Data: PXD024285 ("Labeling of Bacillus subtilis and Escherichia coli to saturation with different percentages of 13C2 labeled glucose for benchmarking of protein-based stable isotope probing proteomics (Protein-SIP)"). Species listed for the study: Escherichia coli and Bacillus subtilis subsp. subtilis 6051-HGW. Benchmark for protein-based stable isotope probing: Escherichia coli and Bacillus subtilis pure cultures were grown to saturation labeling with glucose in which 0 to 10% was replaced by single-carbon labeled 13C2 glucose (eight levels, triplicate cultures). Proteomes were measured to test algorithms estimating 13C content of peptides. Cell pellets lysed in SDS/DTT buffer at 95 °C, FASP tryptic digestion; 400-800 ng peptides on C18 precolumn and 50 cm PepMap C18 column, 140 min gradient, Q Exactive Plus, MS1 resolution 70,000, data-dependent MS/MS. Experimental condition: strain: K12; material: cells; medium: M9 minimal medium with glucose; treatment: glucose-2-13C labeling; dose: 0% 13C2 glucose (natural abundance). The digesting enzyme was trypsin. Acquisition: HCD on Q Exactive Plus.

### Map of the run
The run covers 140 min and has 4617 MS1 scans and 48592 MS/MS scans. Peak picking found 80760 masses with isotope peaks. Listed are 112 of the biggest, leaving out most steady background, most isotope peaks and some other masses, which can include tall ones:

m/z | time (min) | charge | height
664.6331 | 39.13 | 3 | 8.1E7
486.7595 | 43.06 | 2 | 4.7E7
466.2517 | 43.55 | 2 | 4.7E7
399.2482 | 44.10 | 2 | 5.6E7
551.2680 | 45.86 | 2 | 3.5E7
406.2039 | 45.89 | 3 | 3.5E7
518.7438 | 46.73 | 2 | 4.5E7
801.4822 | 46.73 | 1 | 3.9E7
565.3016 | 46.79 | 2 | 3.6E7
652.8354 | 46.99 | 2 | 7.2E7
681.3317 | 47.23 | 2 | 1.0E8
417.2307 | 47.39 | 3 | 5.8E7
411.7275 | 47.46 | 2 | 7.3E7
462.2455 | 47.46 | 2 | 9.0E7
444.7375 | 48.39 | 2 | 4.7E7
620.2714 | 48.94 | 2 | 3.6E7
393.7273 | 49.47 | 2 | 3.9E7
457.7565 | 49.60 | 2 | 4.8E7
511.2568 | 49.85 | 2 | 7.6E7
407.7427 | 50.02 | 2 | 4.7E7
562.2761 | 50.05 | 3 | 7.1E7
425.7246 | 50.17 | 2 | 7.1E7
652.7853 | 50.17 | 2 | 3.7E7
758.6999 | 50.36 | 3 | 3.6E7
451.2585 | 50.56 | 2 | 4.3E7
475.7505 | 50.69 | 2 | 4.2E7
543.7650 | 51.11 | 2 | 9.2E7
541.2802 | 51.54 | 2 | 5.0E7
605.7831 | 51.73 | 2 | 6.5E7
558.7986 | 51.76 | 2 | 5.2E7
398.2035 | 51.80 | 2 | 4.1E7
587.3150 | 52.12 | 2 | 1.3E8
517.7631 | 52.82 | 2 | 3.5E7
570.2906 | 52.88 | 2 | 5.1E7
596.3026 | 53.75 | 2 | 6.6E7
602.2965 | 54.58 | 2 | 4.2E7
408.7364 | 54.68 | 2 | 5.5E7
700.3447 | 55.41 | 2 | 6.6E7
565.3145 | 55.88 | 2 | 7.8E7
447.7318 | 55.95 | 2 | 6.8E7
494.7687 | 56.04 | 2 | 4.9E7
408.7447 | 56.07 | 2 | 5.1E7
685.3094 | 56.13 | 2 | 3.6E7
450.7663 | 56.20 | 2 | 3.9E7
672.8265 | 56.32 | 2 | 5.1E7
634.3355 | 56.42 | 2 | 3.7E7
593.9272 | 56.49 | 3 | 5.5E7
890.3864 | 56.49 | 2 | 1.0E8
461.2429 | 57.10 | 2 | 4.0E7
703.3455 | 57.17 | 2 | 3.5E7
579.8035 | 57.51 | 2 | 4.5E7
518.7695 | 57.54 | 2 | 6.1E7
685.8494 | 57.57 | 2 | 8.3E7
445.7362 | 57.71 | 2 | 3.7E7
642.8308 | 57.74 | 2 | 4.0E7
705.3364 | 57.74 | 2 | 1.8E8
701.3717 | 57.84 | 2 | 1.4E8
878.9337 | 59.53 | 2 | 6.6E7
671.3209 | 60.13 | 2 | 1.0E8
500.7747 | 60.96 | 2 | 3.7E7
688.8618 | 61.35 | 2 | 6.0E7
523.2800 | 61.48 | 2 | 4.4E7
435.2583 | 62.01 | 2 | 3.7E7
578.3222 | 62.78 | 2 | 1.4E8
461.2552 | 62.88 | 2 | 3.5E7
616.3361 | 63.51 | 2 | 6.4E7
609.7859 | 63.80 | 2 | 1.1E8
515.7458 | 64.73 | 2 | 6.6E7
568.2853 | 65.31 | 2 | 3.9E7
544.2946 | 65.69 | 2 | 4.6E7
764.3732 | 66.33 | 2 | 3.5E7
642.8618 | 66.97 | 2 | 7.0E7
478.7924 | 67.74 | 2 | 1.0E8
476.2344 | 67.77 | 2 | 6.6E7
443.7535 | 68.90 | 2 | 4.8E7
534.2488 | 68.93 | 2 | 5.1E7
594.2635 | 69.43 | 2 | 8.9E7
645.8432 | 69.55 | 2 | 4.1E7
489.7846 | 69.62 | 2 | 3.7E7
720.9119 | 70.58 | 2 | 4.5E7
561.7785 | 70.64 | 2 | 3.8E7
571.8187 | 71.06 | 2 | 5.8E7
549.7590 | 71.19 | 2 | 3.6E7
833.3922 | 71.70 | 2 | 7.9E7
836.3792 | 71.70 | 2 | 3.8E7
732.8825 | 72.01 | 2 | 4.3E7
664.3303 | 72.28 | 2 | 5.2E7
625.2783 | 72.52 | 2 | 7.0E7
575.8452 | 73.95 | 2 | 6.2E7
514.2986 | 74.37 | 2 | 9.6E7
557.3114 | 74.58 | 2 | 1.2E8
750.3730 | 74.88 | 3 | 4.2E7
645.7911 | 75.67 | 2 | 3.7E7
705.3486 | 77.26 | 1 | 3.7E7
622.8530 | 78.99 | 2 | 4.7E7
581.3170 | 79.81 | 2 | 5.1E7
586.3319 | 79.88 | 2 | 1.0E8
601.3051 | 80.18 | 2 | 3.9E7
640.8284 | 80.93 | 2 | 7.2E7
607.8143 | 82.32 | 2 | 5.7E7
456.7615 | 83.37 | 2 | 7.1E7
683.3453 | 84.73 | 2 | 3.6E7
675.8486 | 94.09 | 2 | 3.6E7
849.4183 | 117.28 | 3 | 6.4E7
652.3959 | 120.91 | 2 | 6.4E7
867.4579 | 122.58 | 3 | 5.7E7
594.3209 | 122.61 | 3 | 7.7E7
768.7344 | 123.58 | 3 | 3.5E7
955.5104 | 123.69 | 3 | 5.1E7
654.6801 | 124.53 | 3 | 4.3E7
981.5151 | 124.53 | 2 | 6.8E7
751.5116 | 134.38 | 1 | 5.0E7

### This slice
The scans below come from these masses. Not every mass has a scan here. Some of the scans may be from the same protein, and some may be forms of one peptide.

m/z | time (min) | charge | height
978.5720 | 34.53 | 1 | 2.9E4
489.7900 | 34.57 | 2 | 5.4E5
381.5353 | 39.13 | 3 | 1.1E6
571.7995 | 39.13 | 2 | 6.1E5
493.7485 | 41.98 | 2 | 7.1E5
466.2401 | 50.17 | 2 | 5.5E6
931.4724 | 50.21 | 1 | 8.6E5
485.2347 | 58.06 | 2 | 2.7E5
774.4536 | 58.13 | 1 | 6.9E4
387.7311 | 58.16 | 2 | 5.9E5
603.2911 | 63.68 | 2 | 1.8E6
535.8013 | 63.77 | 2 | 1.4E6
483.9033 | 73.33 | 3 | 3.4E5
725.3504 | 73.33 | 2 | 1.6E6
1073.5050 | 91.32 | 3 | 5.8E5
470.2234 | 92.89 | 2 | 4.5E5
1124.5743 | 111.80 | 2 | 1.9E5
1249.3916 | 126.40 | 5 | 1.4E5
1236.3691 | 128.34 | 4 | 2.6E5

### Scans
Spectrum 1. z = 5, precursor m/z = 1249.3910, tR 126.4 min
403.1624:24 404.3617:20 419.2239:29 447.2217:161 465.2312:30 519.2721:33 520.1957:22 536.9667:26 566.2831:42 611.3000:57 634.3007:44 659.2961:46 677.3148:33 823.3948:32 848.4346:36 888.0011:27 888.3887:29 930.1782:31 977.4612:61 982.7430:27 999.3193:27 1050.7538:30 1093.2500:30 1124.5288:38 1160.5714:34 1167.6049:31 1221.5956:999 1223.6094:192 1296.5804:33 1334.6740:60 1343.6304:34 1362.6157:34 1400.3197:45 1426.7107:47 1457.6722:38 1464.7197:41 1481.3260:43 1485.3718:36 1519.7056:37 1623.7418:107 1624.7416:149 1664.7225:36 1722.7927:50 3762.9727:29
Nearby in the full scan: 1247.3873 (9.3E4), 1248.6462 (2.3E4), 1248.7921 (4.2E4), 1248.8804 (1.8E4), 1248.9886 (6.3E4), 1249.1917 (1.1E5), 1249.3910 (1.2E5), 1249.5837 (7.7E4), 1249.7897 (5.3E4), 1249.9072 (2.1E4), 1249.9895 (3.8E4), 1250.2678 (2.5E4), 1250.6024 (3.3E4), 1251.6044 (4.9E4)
Best match: no reliable match

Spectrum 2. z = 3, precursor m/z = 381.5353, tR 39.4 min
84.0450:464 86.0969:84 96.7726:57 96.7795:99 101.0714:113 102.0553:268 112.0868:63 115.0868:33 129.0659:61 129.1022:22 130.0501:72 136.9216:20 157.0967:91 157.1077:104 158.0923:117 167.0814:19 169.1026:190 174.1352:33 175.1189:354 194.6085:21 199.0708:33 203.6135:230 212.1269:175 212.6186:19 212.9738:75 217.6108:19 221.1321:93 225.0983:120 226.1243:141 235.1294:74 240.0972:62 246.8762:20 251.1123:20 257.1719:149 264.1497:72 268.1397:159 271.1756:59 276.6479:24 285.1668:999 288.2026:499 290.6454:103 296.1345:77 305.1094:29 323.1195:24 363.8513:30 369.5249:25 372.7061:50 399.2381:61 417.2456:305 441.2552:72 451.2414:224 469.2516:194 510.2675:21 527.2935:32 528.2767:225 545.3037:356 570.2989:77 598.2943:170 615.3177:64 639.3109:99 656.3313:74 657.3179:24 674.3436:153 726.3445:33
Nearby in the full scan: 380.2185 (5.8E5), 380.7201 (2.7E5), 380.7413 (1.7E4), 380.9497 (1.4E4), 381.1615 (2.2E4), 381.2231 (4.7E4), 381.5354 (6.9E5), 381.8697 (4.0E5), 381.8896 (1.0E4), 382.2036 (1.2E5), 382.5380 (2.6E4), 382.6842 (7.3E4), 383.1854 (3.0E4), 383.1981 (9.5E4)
Best match: RQPSEQELR 99%
Ions assigned:
- 175.12: y1
- 288.20: y2
- 417.25: y3
- 545.30: y4
- 674.34: y5
- 285.17: b2
- 469.25: b4
- 235.13: b4 2+
- 598.29: b5
- 157.11: y1-H2O
- 158.09: y1-NH3
- 271.18: y2-NH3
- 399.24: y3-H2O
- 527.29: y4-H2O
- 528.28: y4-NH3
- 264.15: y4-H2O 2+
- 656.33: y5-H2O
- 657.32: y5-NH3
- 268.14: b2-NH3
- 451.24: b4-H2O
- 226.12: b4-H2O 2+
- 290.65: b5-H2O 2+
- 257.17: a2
- 441.26: a4
- 570.30: a5
- 84.05: imm. E-H2O
- 86.10: imm. L/I
- 101.07: imm. Q
- 102.06: imm. E
- 112.09: imm. R-NH3

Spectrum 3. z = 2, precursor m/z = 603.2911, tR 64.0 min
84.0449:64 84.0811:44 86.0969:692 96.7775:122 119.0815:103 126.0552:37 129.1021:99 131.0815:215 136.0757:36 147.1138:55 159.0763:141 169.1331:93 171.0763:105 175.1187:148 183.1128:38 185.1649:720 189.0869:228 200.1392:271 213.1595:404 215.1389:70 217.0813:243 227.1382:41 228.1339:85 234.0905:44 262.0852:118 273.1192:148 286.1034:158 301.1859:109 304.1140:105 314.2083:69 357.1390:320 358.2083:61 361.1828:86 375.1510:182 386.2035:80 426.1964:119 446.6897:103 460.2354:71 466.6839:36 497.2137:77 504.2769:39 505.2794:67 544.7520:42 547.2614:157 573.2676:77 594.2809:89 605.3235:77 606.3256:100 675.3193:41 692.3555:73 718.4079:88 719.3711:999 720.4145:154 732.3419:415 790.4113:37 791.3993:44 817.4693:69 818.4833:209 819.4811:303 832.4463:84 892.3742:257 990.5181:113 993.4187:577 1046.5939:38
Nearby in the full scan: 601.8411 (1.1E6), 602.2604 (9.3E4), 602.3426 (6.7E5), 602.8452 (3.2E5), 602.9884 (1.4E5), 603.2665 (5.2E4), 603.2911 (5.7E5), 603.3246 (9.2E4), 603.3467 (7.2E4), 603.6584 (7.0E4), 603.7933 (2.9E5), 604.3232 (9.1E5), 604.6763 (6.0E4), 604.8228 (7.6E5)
Best match: VLTC[Carbamidomethyl]GQWGER 99%
Ions assigned:
- 175.12: y1
- 361.18: y3
- 547.26: y4
- 675.32: y5
- 732.34: y6
- 892.37: y7
- 446.69: y7 2+
- 993.42: y8
- 497.21: y8 2+
- 213.16: b2
- 314.21: b3
- 544.75: y9-H2O 2+
- 185.16: a2
- 594.28: prec-H2O 2+
- 84.04: imm. E-H2O
- 86.10: imm. L/I
Likely interfering peptide: SAGGIVLTGSAAAK (2+), giving y1 147.11, b2 159.08, b4 273.12, b5 386.20, y6 504.28, y7 605.32, y8 718.41

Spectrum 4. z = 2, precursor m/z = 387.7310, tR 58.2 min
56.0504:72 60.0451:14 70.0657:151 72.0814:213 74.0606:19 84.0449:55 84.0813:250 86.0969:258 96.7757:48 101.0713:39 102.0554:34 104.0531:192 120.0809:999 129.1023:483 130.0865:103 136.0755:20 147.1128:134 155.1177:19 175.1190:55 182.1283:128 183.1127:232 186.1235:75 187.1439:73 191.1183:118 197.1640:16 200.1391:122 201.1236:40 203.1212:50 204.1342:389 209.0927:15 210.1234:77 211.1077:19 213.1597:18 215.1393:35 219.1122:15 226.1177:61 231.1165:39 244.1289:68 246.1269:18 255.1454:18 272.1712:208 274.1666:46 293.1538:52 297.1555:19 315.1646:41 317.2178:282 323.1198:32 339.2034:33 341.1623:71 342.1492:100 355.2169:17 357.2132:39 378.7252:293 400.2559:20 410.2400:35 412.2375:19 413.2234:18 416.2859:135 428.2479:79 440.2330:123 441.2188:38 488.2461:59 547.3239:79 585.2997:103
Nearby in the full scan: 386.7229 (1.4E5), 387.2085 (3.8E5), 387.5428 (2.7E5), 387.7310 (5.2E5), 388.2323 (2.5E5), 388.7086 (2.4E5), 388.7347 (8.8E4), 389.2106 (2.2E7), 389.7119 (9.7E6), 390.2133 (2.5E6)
Best match: QVMVIGK 99%
Ions assigned:
- 147.11: y1
- 204.13: y2
- 317.22: y3
- 416.29: y4
- 547.32: y5
- 274.17: y5 2+
- 129.10: y1-H2O
- 130.09: y1-NH3
- 186.12: y2-H2O
- 210.12: b2-H2O
- 211.11: b2-NH3
- 341.16: b3-H2O
- 342.15: b3-NH3
- 440.23: b4-H2O
- 441.22: b4-NH3
- 101.07: a1
- 200.14: a2
- 378.73: prec-H2O 2+
- 203.12: int VM-CO
- 213.16: int VI
- 231.12: int VM
- 72.08: imm. V
- 84.04: imm. Q-NH3
- 84.08: imm. K-NH3
- 86.10: imm. L/I
- 104.05: imm. M

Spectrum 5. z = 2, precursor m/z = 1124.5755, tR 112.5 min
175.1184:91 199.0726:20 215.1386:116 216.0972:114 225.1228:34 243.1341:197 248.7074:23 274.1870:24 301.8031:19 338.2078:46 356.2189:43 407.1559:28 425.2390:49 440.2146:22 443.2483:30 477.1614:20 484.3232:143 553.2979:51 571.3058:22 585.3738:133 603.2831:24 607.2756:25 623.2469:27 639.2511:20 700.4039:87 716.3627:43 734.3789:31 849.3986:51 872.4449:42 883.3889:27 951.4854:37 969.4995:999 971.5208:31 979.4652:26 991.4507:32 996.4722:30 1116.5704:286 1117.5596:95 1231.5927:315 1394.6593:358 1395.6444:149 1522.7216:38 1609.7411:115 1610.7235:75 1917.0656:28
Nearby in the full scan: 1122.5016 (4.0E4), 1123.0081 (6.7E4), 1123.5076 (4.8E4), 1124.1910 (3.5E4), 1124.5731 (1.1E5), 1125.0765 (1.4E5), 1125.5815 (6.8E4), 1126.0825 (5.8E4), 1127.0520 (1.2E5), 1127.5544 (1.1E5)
Best match: unassigned

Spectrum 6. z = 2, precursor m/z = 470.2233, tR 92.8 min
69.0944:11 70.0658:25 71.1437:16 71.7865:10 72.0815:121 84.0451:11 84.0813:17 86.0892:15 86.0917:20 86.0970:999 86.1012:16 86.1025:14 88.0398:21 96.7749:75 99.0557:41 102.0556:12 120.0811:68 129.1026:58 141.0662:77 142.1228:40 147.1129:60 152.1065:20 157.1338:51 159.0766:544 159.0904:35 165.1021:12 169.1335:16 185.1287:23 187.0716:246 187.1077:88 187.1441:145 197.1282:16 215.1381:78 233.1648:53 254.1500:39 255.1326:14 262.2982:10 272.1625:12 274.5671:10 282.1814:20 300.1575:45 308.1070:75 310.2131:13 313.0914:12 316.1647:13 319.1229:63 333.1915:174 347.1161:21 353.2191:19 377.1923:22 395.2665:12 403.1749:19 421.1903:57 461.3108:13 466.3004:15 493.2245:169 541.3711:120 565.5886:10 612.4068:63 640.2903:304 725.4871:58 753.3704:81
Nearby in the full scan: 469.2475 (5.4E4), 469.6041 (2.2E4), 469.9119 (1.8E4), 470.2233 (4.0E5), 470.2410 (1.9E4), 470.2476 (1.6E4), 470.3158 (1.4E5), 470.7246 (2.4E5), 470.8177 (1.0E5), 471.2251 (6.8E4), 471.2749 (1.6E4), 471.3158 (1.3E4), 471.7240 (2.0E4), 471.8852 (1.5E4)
Best match: DALFC[Carbamidomethyl]WK 99%
Ions assigned:
- 147.11: y1
- 333.19: y2
- 493.22: y3
- 640.29: y4
- 753.37: y5
- 377.19: y5 2+
- 187.07: b2
- 300.16: b3
- 129.10: y1-H2O
- 316.16: y2-NH3
- 88.04: a1
- 159.08: a2
- 272.16: a3
- 157.13: int AL-CO
- 185.13: int AL
- 308.11: int FC[Carbamidomethyl]
- 319.12: int C[Carbamidomethyl]W-CO
- 347.12: int C[Carbamidomethyl]W
- 421.19: int LFC[Carbamidomethyl]
- 84.08: imm. K-NH3
- 86.10: imm. L/I
- 120.08: imm. F
- 159.09: imm. W

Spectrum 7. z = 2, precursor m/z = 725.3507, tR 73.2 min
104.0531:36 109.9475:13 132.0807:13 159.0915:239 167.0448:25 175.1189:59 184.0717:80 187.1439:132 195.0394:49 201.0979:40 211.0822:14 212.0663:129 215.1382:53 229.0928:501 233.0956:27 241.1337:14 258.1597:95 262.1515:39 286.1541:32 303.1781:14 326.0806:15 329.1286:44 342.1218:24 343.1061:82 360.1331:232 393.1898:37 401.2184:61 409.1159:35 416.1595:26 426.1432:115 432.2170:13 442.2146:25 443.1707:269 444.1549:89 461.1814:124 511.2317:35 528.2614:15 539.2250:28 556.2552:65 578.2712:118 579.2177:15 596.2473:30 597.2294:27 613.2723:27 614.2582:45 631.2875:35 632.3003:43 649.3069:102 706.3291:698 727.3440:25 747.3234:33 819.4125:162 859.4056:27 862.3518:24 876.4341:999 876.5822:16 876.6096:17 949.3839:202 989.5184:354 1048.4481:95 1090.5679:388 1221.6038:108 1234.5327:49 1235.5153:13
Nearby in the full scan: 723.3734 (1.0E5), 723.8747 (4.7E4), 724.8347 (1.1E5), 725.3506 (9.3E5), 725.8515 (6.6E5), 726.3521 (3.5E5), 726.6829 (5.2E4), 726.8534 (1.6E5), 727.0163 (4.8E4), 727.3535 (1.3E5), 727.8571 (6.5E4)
Best match: NNMTIGIGAGQMSR 99%
Ions assigned:
- 175.12: y1
- 262.15: y2
- 393.19: y3
- 578.27: y5
- 649.31: y6
- 706.33: y7
- 819.41: y8
- 876.43: y9
- 989.52: y10
- 1090.57: y11
- 1221.60: y12
- 229.09: b2
- 360.13: b3
- 461.18: b4
- 631.29: b6
- 859.41: y9-NH3
- 211.08: b2-H2O
- 212.07: b2-NH3
- 342.12: b3-H2O
- 343.11: b3-NH3
- 443.17: b4-H2O
- 444.15: b4-NH3
- 556.26: b5-H2O
- 613.27: b6-H2O
- 614.26: b6-NH3
- 727.34: b7-NH3
- 201.10: a2
- 233.10: int MT
- 104.05: imm. M
Likely interfering peptide: TLWVSDDAEEQR (2+), giving b2 215.14, y2 303.18, b3 401.22, y3 432.22, y5 632.30, y6 747.32, y7 862.35, y8 949.38, y9 1048.45, y10 1234.53

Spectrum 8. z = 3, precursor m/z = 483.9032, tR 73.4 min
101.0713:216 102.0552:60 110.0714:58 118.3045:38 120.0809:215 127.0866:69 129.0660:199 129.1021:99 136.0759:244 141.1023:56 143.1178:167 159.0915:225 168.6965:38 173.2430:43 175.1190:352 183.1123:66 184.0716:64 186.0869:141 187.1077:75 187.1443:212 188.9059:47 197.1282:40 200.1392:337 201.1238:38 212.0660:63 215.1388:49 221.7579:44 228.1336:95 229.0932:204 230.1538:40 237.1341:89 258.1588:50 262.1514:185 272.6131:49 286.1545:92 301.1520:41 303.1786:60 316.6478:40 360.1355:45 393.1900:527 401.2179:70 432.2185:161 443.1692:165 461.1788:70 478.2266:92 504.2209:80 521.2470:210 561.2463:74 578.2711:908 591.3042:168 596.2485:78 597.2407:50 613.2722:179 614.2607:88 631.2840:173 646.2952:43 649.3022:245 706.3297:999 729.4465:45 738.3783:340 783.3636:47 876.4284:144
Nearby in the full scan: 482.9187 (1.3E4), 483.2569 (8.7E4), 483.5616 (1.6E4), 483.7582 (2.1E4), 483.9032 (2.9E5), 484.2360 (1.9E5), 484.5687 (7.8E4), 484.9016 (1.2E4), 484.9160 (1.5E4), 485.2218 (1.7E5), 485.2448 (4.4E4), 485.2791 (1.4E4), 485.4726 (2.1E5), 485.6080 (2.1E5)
Same neutral mass as scan 7, at another charge and at about the same time. Recurring here: scan 7's b6, y1, y2, y3, y5, y6, y7 and y9.
Best match: NNMTIGIGAGQMSR 99%
Ions assigned:
- 175.12: y1
- 262.15: y2
- 393.19: y3
- 521.25: y4
- 578.27: y5
- 649.30: y6
- 706.33: y7
- 876.43: y9
- 229.09: b2
- 360.14: b3
- 461.18: b4
- 631.28: b6
- 504.22: y4-NH3
- 561.25: y5-NH3
- 316.65: y6-NH3 2+
- 212.07: b2-NH3
- 443.17: b4-H2O
- 613.27: b6-H2O
- 614.26: b6-NH3
- 478.23: prec-NH3 3+
- 129.07: int GA
- 186.09: int GQ
- 187.14: int TI-CO
- 197.13: int TI-H2O
- 215.14: int TI
- 228.13: int GIG
- 101.07: imm. Q

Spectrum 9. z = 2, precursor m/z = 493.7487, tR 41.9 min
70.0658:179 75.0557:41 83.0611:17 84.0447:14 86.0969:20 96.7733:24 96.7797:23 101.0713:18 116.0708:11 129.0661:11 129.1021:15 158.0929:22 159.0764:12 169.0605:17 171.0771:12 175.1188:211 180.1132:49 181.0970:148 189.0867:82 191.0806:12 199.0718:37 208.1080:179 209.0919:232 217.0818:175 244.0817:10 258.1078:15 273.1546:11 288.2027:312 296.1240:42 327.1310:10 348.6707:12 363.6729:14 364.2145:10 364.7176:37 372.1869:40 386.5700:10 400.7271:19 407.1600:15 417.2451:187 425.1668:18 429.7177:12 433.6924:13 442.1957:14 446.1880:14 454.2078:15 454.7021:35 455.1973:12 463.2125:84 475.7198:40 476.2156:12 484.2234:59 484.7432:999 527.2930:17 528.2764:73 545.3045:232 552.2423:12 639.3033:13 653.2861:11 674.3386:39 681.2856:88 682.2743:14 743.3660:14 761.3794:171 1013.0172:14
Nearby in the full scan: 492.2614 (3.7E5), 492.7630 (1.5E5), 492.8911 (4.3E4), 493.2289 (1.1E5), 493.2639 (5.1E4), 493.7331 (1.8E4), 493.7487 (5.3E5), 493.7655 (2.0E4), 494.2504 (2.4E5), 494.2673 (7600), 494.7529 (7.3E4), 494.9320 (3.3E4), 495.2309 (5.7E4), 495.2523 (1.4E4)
Compared with scan 2, this peptide measures about 156.10 Da lighter. Shared peaks include scan 2's y1, y2, y3, y4 and y5. Moved by the same mass: that scan's b5 to 442.20 (b4 here).
Best match: QPSEQELR 99%
Ions assigned:
- 175.12: y1
- 288.20: y2
- 417.25: y3
- 545.30: y4
- 273.15: y4 2+
- 674.34: y5
- 761.38: y6
- 429.72: y7 2+
- 442.20: b4
- 158.09: y1-NH3
- 527.29: y4-H2O
- 528.28: y4-NH3
- 743.37: y6-H2O
- 372.19: y6-H2O 2+
- 208.11: b2-H2O
- 209.09: b2-NH3
- 296.12: b3-NH3
- 425.17: b4-NH3
- 552.24: b5-H2O
- 681.29: b6-H2O
- 682.27: b6-NH3
- 101.07: a1
- 484.74: prec-H2O 2+
- 189.09: int SE-CO
- 199.07: int SE-H2O
- 217.08: int SE
- 258.11: int EQ
- 70.07: imm. P
- 84.04: imm. E-H2O
- 86.10: imm. L/I

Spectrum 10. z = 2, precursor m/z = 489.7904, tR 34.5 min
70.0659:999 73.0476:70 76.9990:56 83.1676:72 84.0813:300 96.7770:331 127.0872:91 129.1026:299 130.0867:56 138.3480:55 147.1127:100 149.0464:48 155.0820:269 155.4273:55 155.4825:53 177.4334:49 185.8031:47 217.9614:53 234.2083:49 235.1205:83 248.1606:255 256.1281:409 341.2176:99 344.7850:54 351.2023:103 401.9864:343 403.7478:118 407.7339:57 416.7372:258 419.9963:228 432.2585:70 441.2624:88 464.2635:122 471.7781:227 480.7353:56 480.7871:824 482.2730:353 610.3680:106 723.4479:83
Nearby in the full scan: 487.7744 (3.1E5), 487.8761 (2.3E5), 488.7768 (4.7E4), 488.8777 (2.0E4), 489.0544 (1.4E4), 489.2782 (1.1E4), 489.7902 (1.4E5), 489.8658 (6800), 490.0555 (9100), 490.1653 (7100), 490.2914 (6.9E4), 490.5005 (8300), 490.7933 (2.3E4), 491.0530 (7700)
Best match: PGTIKPHTK 90%
Ions assigned:
- 147.11: y1
- 248.16: y2
- 482.27: y4
- 610.37: y5
- 723.45: y6
- 441.26: y8 2+
- 155.08: b2
- 256.13: b3
- 416.74: b8 2+
- 129.10: y1-H2O
- 130.09: y1-NH3
- 464.26: y4-H2O
- 403.75: y7-H2O 2+
- 432.26: y8-H2O 2+
- 351.20: b4-H2O
- 407.73: b8-H2O 2+
- 127.09: a2
- 480.79: prec-H2O 2+
- 235.12: int PH
- 70.07: imm. P
- 84.08: imm. K-NH3

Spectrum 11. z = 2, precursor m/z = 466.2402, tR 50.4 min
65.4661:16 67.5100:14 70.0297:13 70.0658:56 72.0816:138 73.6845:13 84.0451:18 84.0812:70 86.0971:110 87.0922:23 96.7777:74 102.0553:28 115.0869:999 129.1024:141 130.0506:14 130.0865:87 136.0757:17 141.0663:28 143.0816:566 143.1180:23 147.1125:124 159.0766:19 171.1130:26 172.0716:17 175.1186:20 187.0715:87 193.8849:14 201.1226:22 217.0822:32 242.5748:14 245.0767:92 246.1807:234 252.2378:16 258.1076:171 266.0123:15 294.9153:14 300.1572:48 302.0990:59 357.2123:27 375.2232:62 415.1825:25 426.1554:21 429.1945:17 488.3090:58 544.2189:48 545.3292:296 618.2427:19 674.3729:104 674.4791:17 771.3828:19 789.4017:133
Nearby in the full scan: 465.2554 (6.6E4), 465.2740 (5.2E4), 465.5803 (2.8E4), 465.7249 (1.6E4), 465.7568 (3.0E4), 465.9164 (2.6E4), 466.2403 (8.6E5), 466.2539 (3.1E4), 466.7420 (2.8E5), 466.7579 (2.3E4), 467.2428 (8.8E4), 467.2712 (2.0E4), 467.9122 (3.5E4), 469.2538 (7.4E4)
Best match: AADEGLEVK 99%
Ions assigned:
- 147.11: y1
- 246.18: y2
- 375.22: y3
- 488.31: y4
- 545.33: y5
- 674.37: y6
- 789.40: y7
- 143.08: b2
- 258.11: b3
- 129.10: y1-H2O
- 130.09: y1-NH3
- 357.21: y3-H2O
- 771.38: y7-H2O
- 115.09: a2
- 143.12: int GL-CO
- 159.08: int AD-CO
- 171.11: int GL
- 187.07: int AD
- 217.08: int DE-CO
- 245.08: int DE
- 300.16: int EGL
- 302.10: int DEG
- 415.18: int DEGL
- 429.19: int EGLE
- 72.08: imm. V
- 84.05: imm. E-H2O
- 84.08: imm. K-NH3
- 86.10: imm. L/I
- 102.06: imm. E

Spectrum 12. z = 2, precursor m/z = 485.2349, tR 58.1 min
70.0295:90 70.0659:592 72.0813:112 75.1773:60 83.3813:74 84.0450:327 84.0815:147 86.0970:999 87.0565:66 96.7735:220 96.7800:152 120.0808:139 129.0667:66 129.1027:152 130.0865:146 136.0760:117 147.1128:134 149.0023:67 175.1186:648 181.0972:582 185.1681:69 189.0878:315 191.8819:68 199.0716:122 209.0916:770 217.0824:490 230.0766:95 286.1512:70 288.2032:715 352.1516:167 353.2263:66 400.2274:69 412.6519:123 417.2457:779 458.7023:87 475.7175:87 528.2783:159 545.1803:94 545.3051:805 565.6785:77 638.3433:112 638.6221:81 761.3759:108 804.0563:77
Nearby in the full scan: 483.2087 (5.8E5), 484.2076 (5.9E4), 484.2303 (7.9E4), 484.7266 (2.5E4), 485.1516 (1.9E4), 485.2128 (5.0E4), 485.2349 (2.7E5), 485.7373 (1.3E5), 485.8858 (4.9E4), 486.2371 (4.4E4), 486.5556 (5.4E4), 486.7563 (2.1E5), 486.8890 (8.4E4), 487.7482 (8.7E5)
Against scan 9, the neutral mass is about 17.03 Da lighter. The peaks in common include scan 9's y1, y2, y3, y4 and y6.
Best match: [Gln->pyro-Glu]-QPSEQELR 95%
Ions assigned:
- 175.12: y1
- 288.20: y2
- 417.25: y3
- 545.31: y4
- 761.38: y6
- 209.09: b2
- 528.28: y4-NH3
- 84.05: a1
- 181.10: a2
- 189.09: int SE-CO
- 199.07: int SE-H2O
- 217.08: int SE
- 70.07: imm. P
- 86.10: imm. L/I

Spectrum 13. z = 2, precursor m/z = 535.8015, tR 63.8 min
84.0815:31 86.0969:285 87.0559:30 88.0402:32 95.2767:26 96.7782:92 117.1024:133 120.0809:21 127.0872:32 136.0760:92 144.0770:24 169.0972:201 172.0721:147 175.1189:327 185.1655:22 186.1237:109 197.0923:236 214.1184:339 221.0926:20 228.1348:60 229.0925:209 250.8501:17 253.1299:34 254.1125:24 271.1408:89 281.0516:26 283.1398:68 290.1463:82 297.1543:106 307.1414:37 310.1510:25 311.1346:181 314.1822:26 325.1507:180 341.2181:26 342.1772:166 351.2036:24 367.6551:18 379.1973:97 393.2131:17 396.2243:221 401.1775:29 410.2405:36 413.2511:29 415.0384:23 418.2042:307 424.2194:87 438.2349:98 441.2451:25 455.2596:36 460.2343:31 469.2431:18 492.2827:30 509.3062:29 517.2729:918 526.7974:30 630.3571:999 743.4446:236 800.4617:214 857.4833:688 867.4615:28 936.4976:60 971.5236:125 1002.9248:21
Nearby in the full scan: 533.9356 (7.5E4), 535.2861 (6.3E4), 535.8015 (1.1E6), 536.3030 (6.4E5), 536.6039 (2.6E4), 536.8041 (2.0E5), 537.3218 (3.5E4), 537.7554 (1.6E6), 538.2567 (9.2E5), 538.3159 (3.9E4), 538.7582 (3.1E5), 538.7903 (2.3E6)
Best match: VNGGLLVQDR 99%
Ions assigned:
- 175.12: y1
- 290.15: y2
- 418.20: y3
- 517.27: y4
- 630.36: y5
- 743.44: y6
- 800.46: y7
- 857.48: y8
- 971.52: y9
- 214.12: b2
- 271.14: b3
- 441.25: b5
- 401.18: y3-NH3
- 197.09: b2-NH3
- 253.13: b3-H2O
- 254.11: b3-NH3
- 310.15: b4-H2O
- 311.13: b4-NH3
- 424.22: b5-NH3
- 186.12: a2
- 413.25: a5
- 526.80: prec-H2O 2+
- 144.08: int NG-CO
- 172.07: int NG
- 228.13: int VQ
- 229.09: int NGG
- 341.22: int LVQ
- 342.18: int NGGL
- 86.10: imm. L/I
- 87.06: imm. N
- 88.04: imm. D

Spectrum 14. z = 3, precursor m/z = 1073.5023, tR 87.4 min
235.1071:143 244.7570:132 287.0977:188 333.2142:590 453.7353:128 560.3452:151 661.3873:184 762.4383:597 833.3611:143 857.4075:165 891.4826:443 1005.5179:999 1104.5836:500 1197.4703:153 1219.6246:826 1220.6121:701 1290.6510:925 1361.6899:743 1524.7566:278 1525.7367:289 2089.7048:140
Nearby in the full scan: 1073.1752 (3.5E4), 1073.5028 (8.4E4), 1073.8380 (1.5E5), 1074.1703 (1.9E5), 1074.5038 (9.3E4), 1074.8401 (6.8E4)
Best match: not identified

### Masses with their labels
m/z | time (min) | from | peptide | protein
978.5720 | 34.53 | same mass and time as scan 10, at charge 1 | PGTIKPHTK | -
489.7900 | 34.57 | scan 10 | PGTIKPHTK | -
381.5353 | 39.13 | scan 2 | RQPSEQELR | purH
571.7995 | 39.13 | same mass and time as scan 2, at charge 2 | RQPSEQELR | purH
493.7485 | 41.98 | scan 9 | QPSEQELR | purH
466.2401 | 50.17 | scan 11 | AADEGLEVK | purH
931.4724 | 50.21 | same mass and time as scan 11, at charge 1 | AADEGLEVK | purH
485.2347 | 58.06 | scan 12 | [Gln->pyro-Glu]-QPSEQELR | purH
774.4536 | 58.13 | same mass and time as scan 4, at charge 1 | QVMVIGK | pdxH
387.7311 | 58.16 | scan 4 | QVMVIGK | pdxH
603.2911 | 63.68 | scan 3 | VLTC[Carbamidomethyl]GQWGER | purH
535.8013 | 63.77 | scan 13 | VNGGLLVQDR | purH
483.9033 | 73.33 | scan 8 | NNMTIGIGAGQMSR | purH
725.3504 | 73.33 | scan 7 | NNMTIGIGAGQMSR | purH
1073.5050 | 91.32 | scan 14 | not assigned | -
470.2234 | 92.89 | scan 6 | DALFC[Carbamidomethyl]WK | purH
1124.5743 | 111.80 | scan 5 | not assigned | -
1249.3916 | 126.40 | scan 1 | not assigned | -
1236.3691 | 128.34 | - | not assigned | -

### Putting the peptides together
- Scans 2, 3, 6, 7, 8, 9, 11, 12 and 13: 7 peptides of Bifunctional purine biosynthesis protein PurH (purH, P15639). These scans cover residues 364-373, 382-391, 407-422, 437-450 and 461-469 of its 529 residues.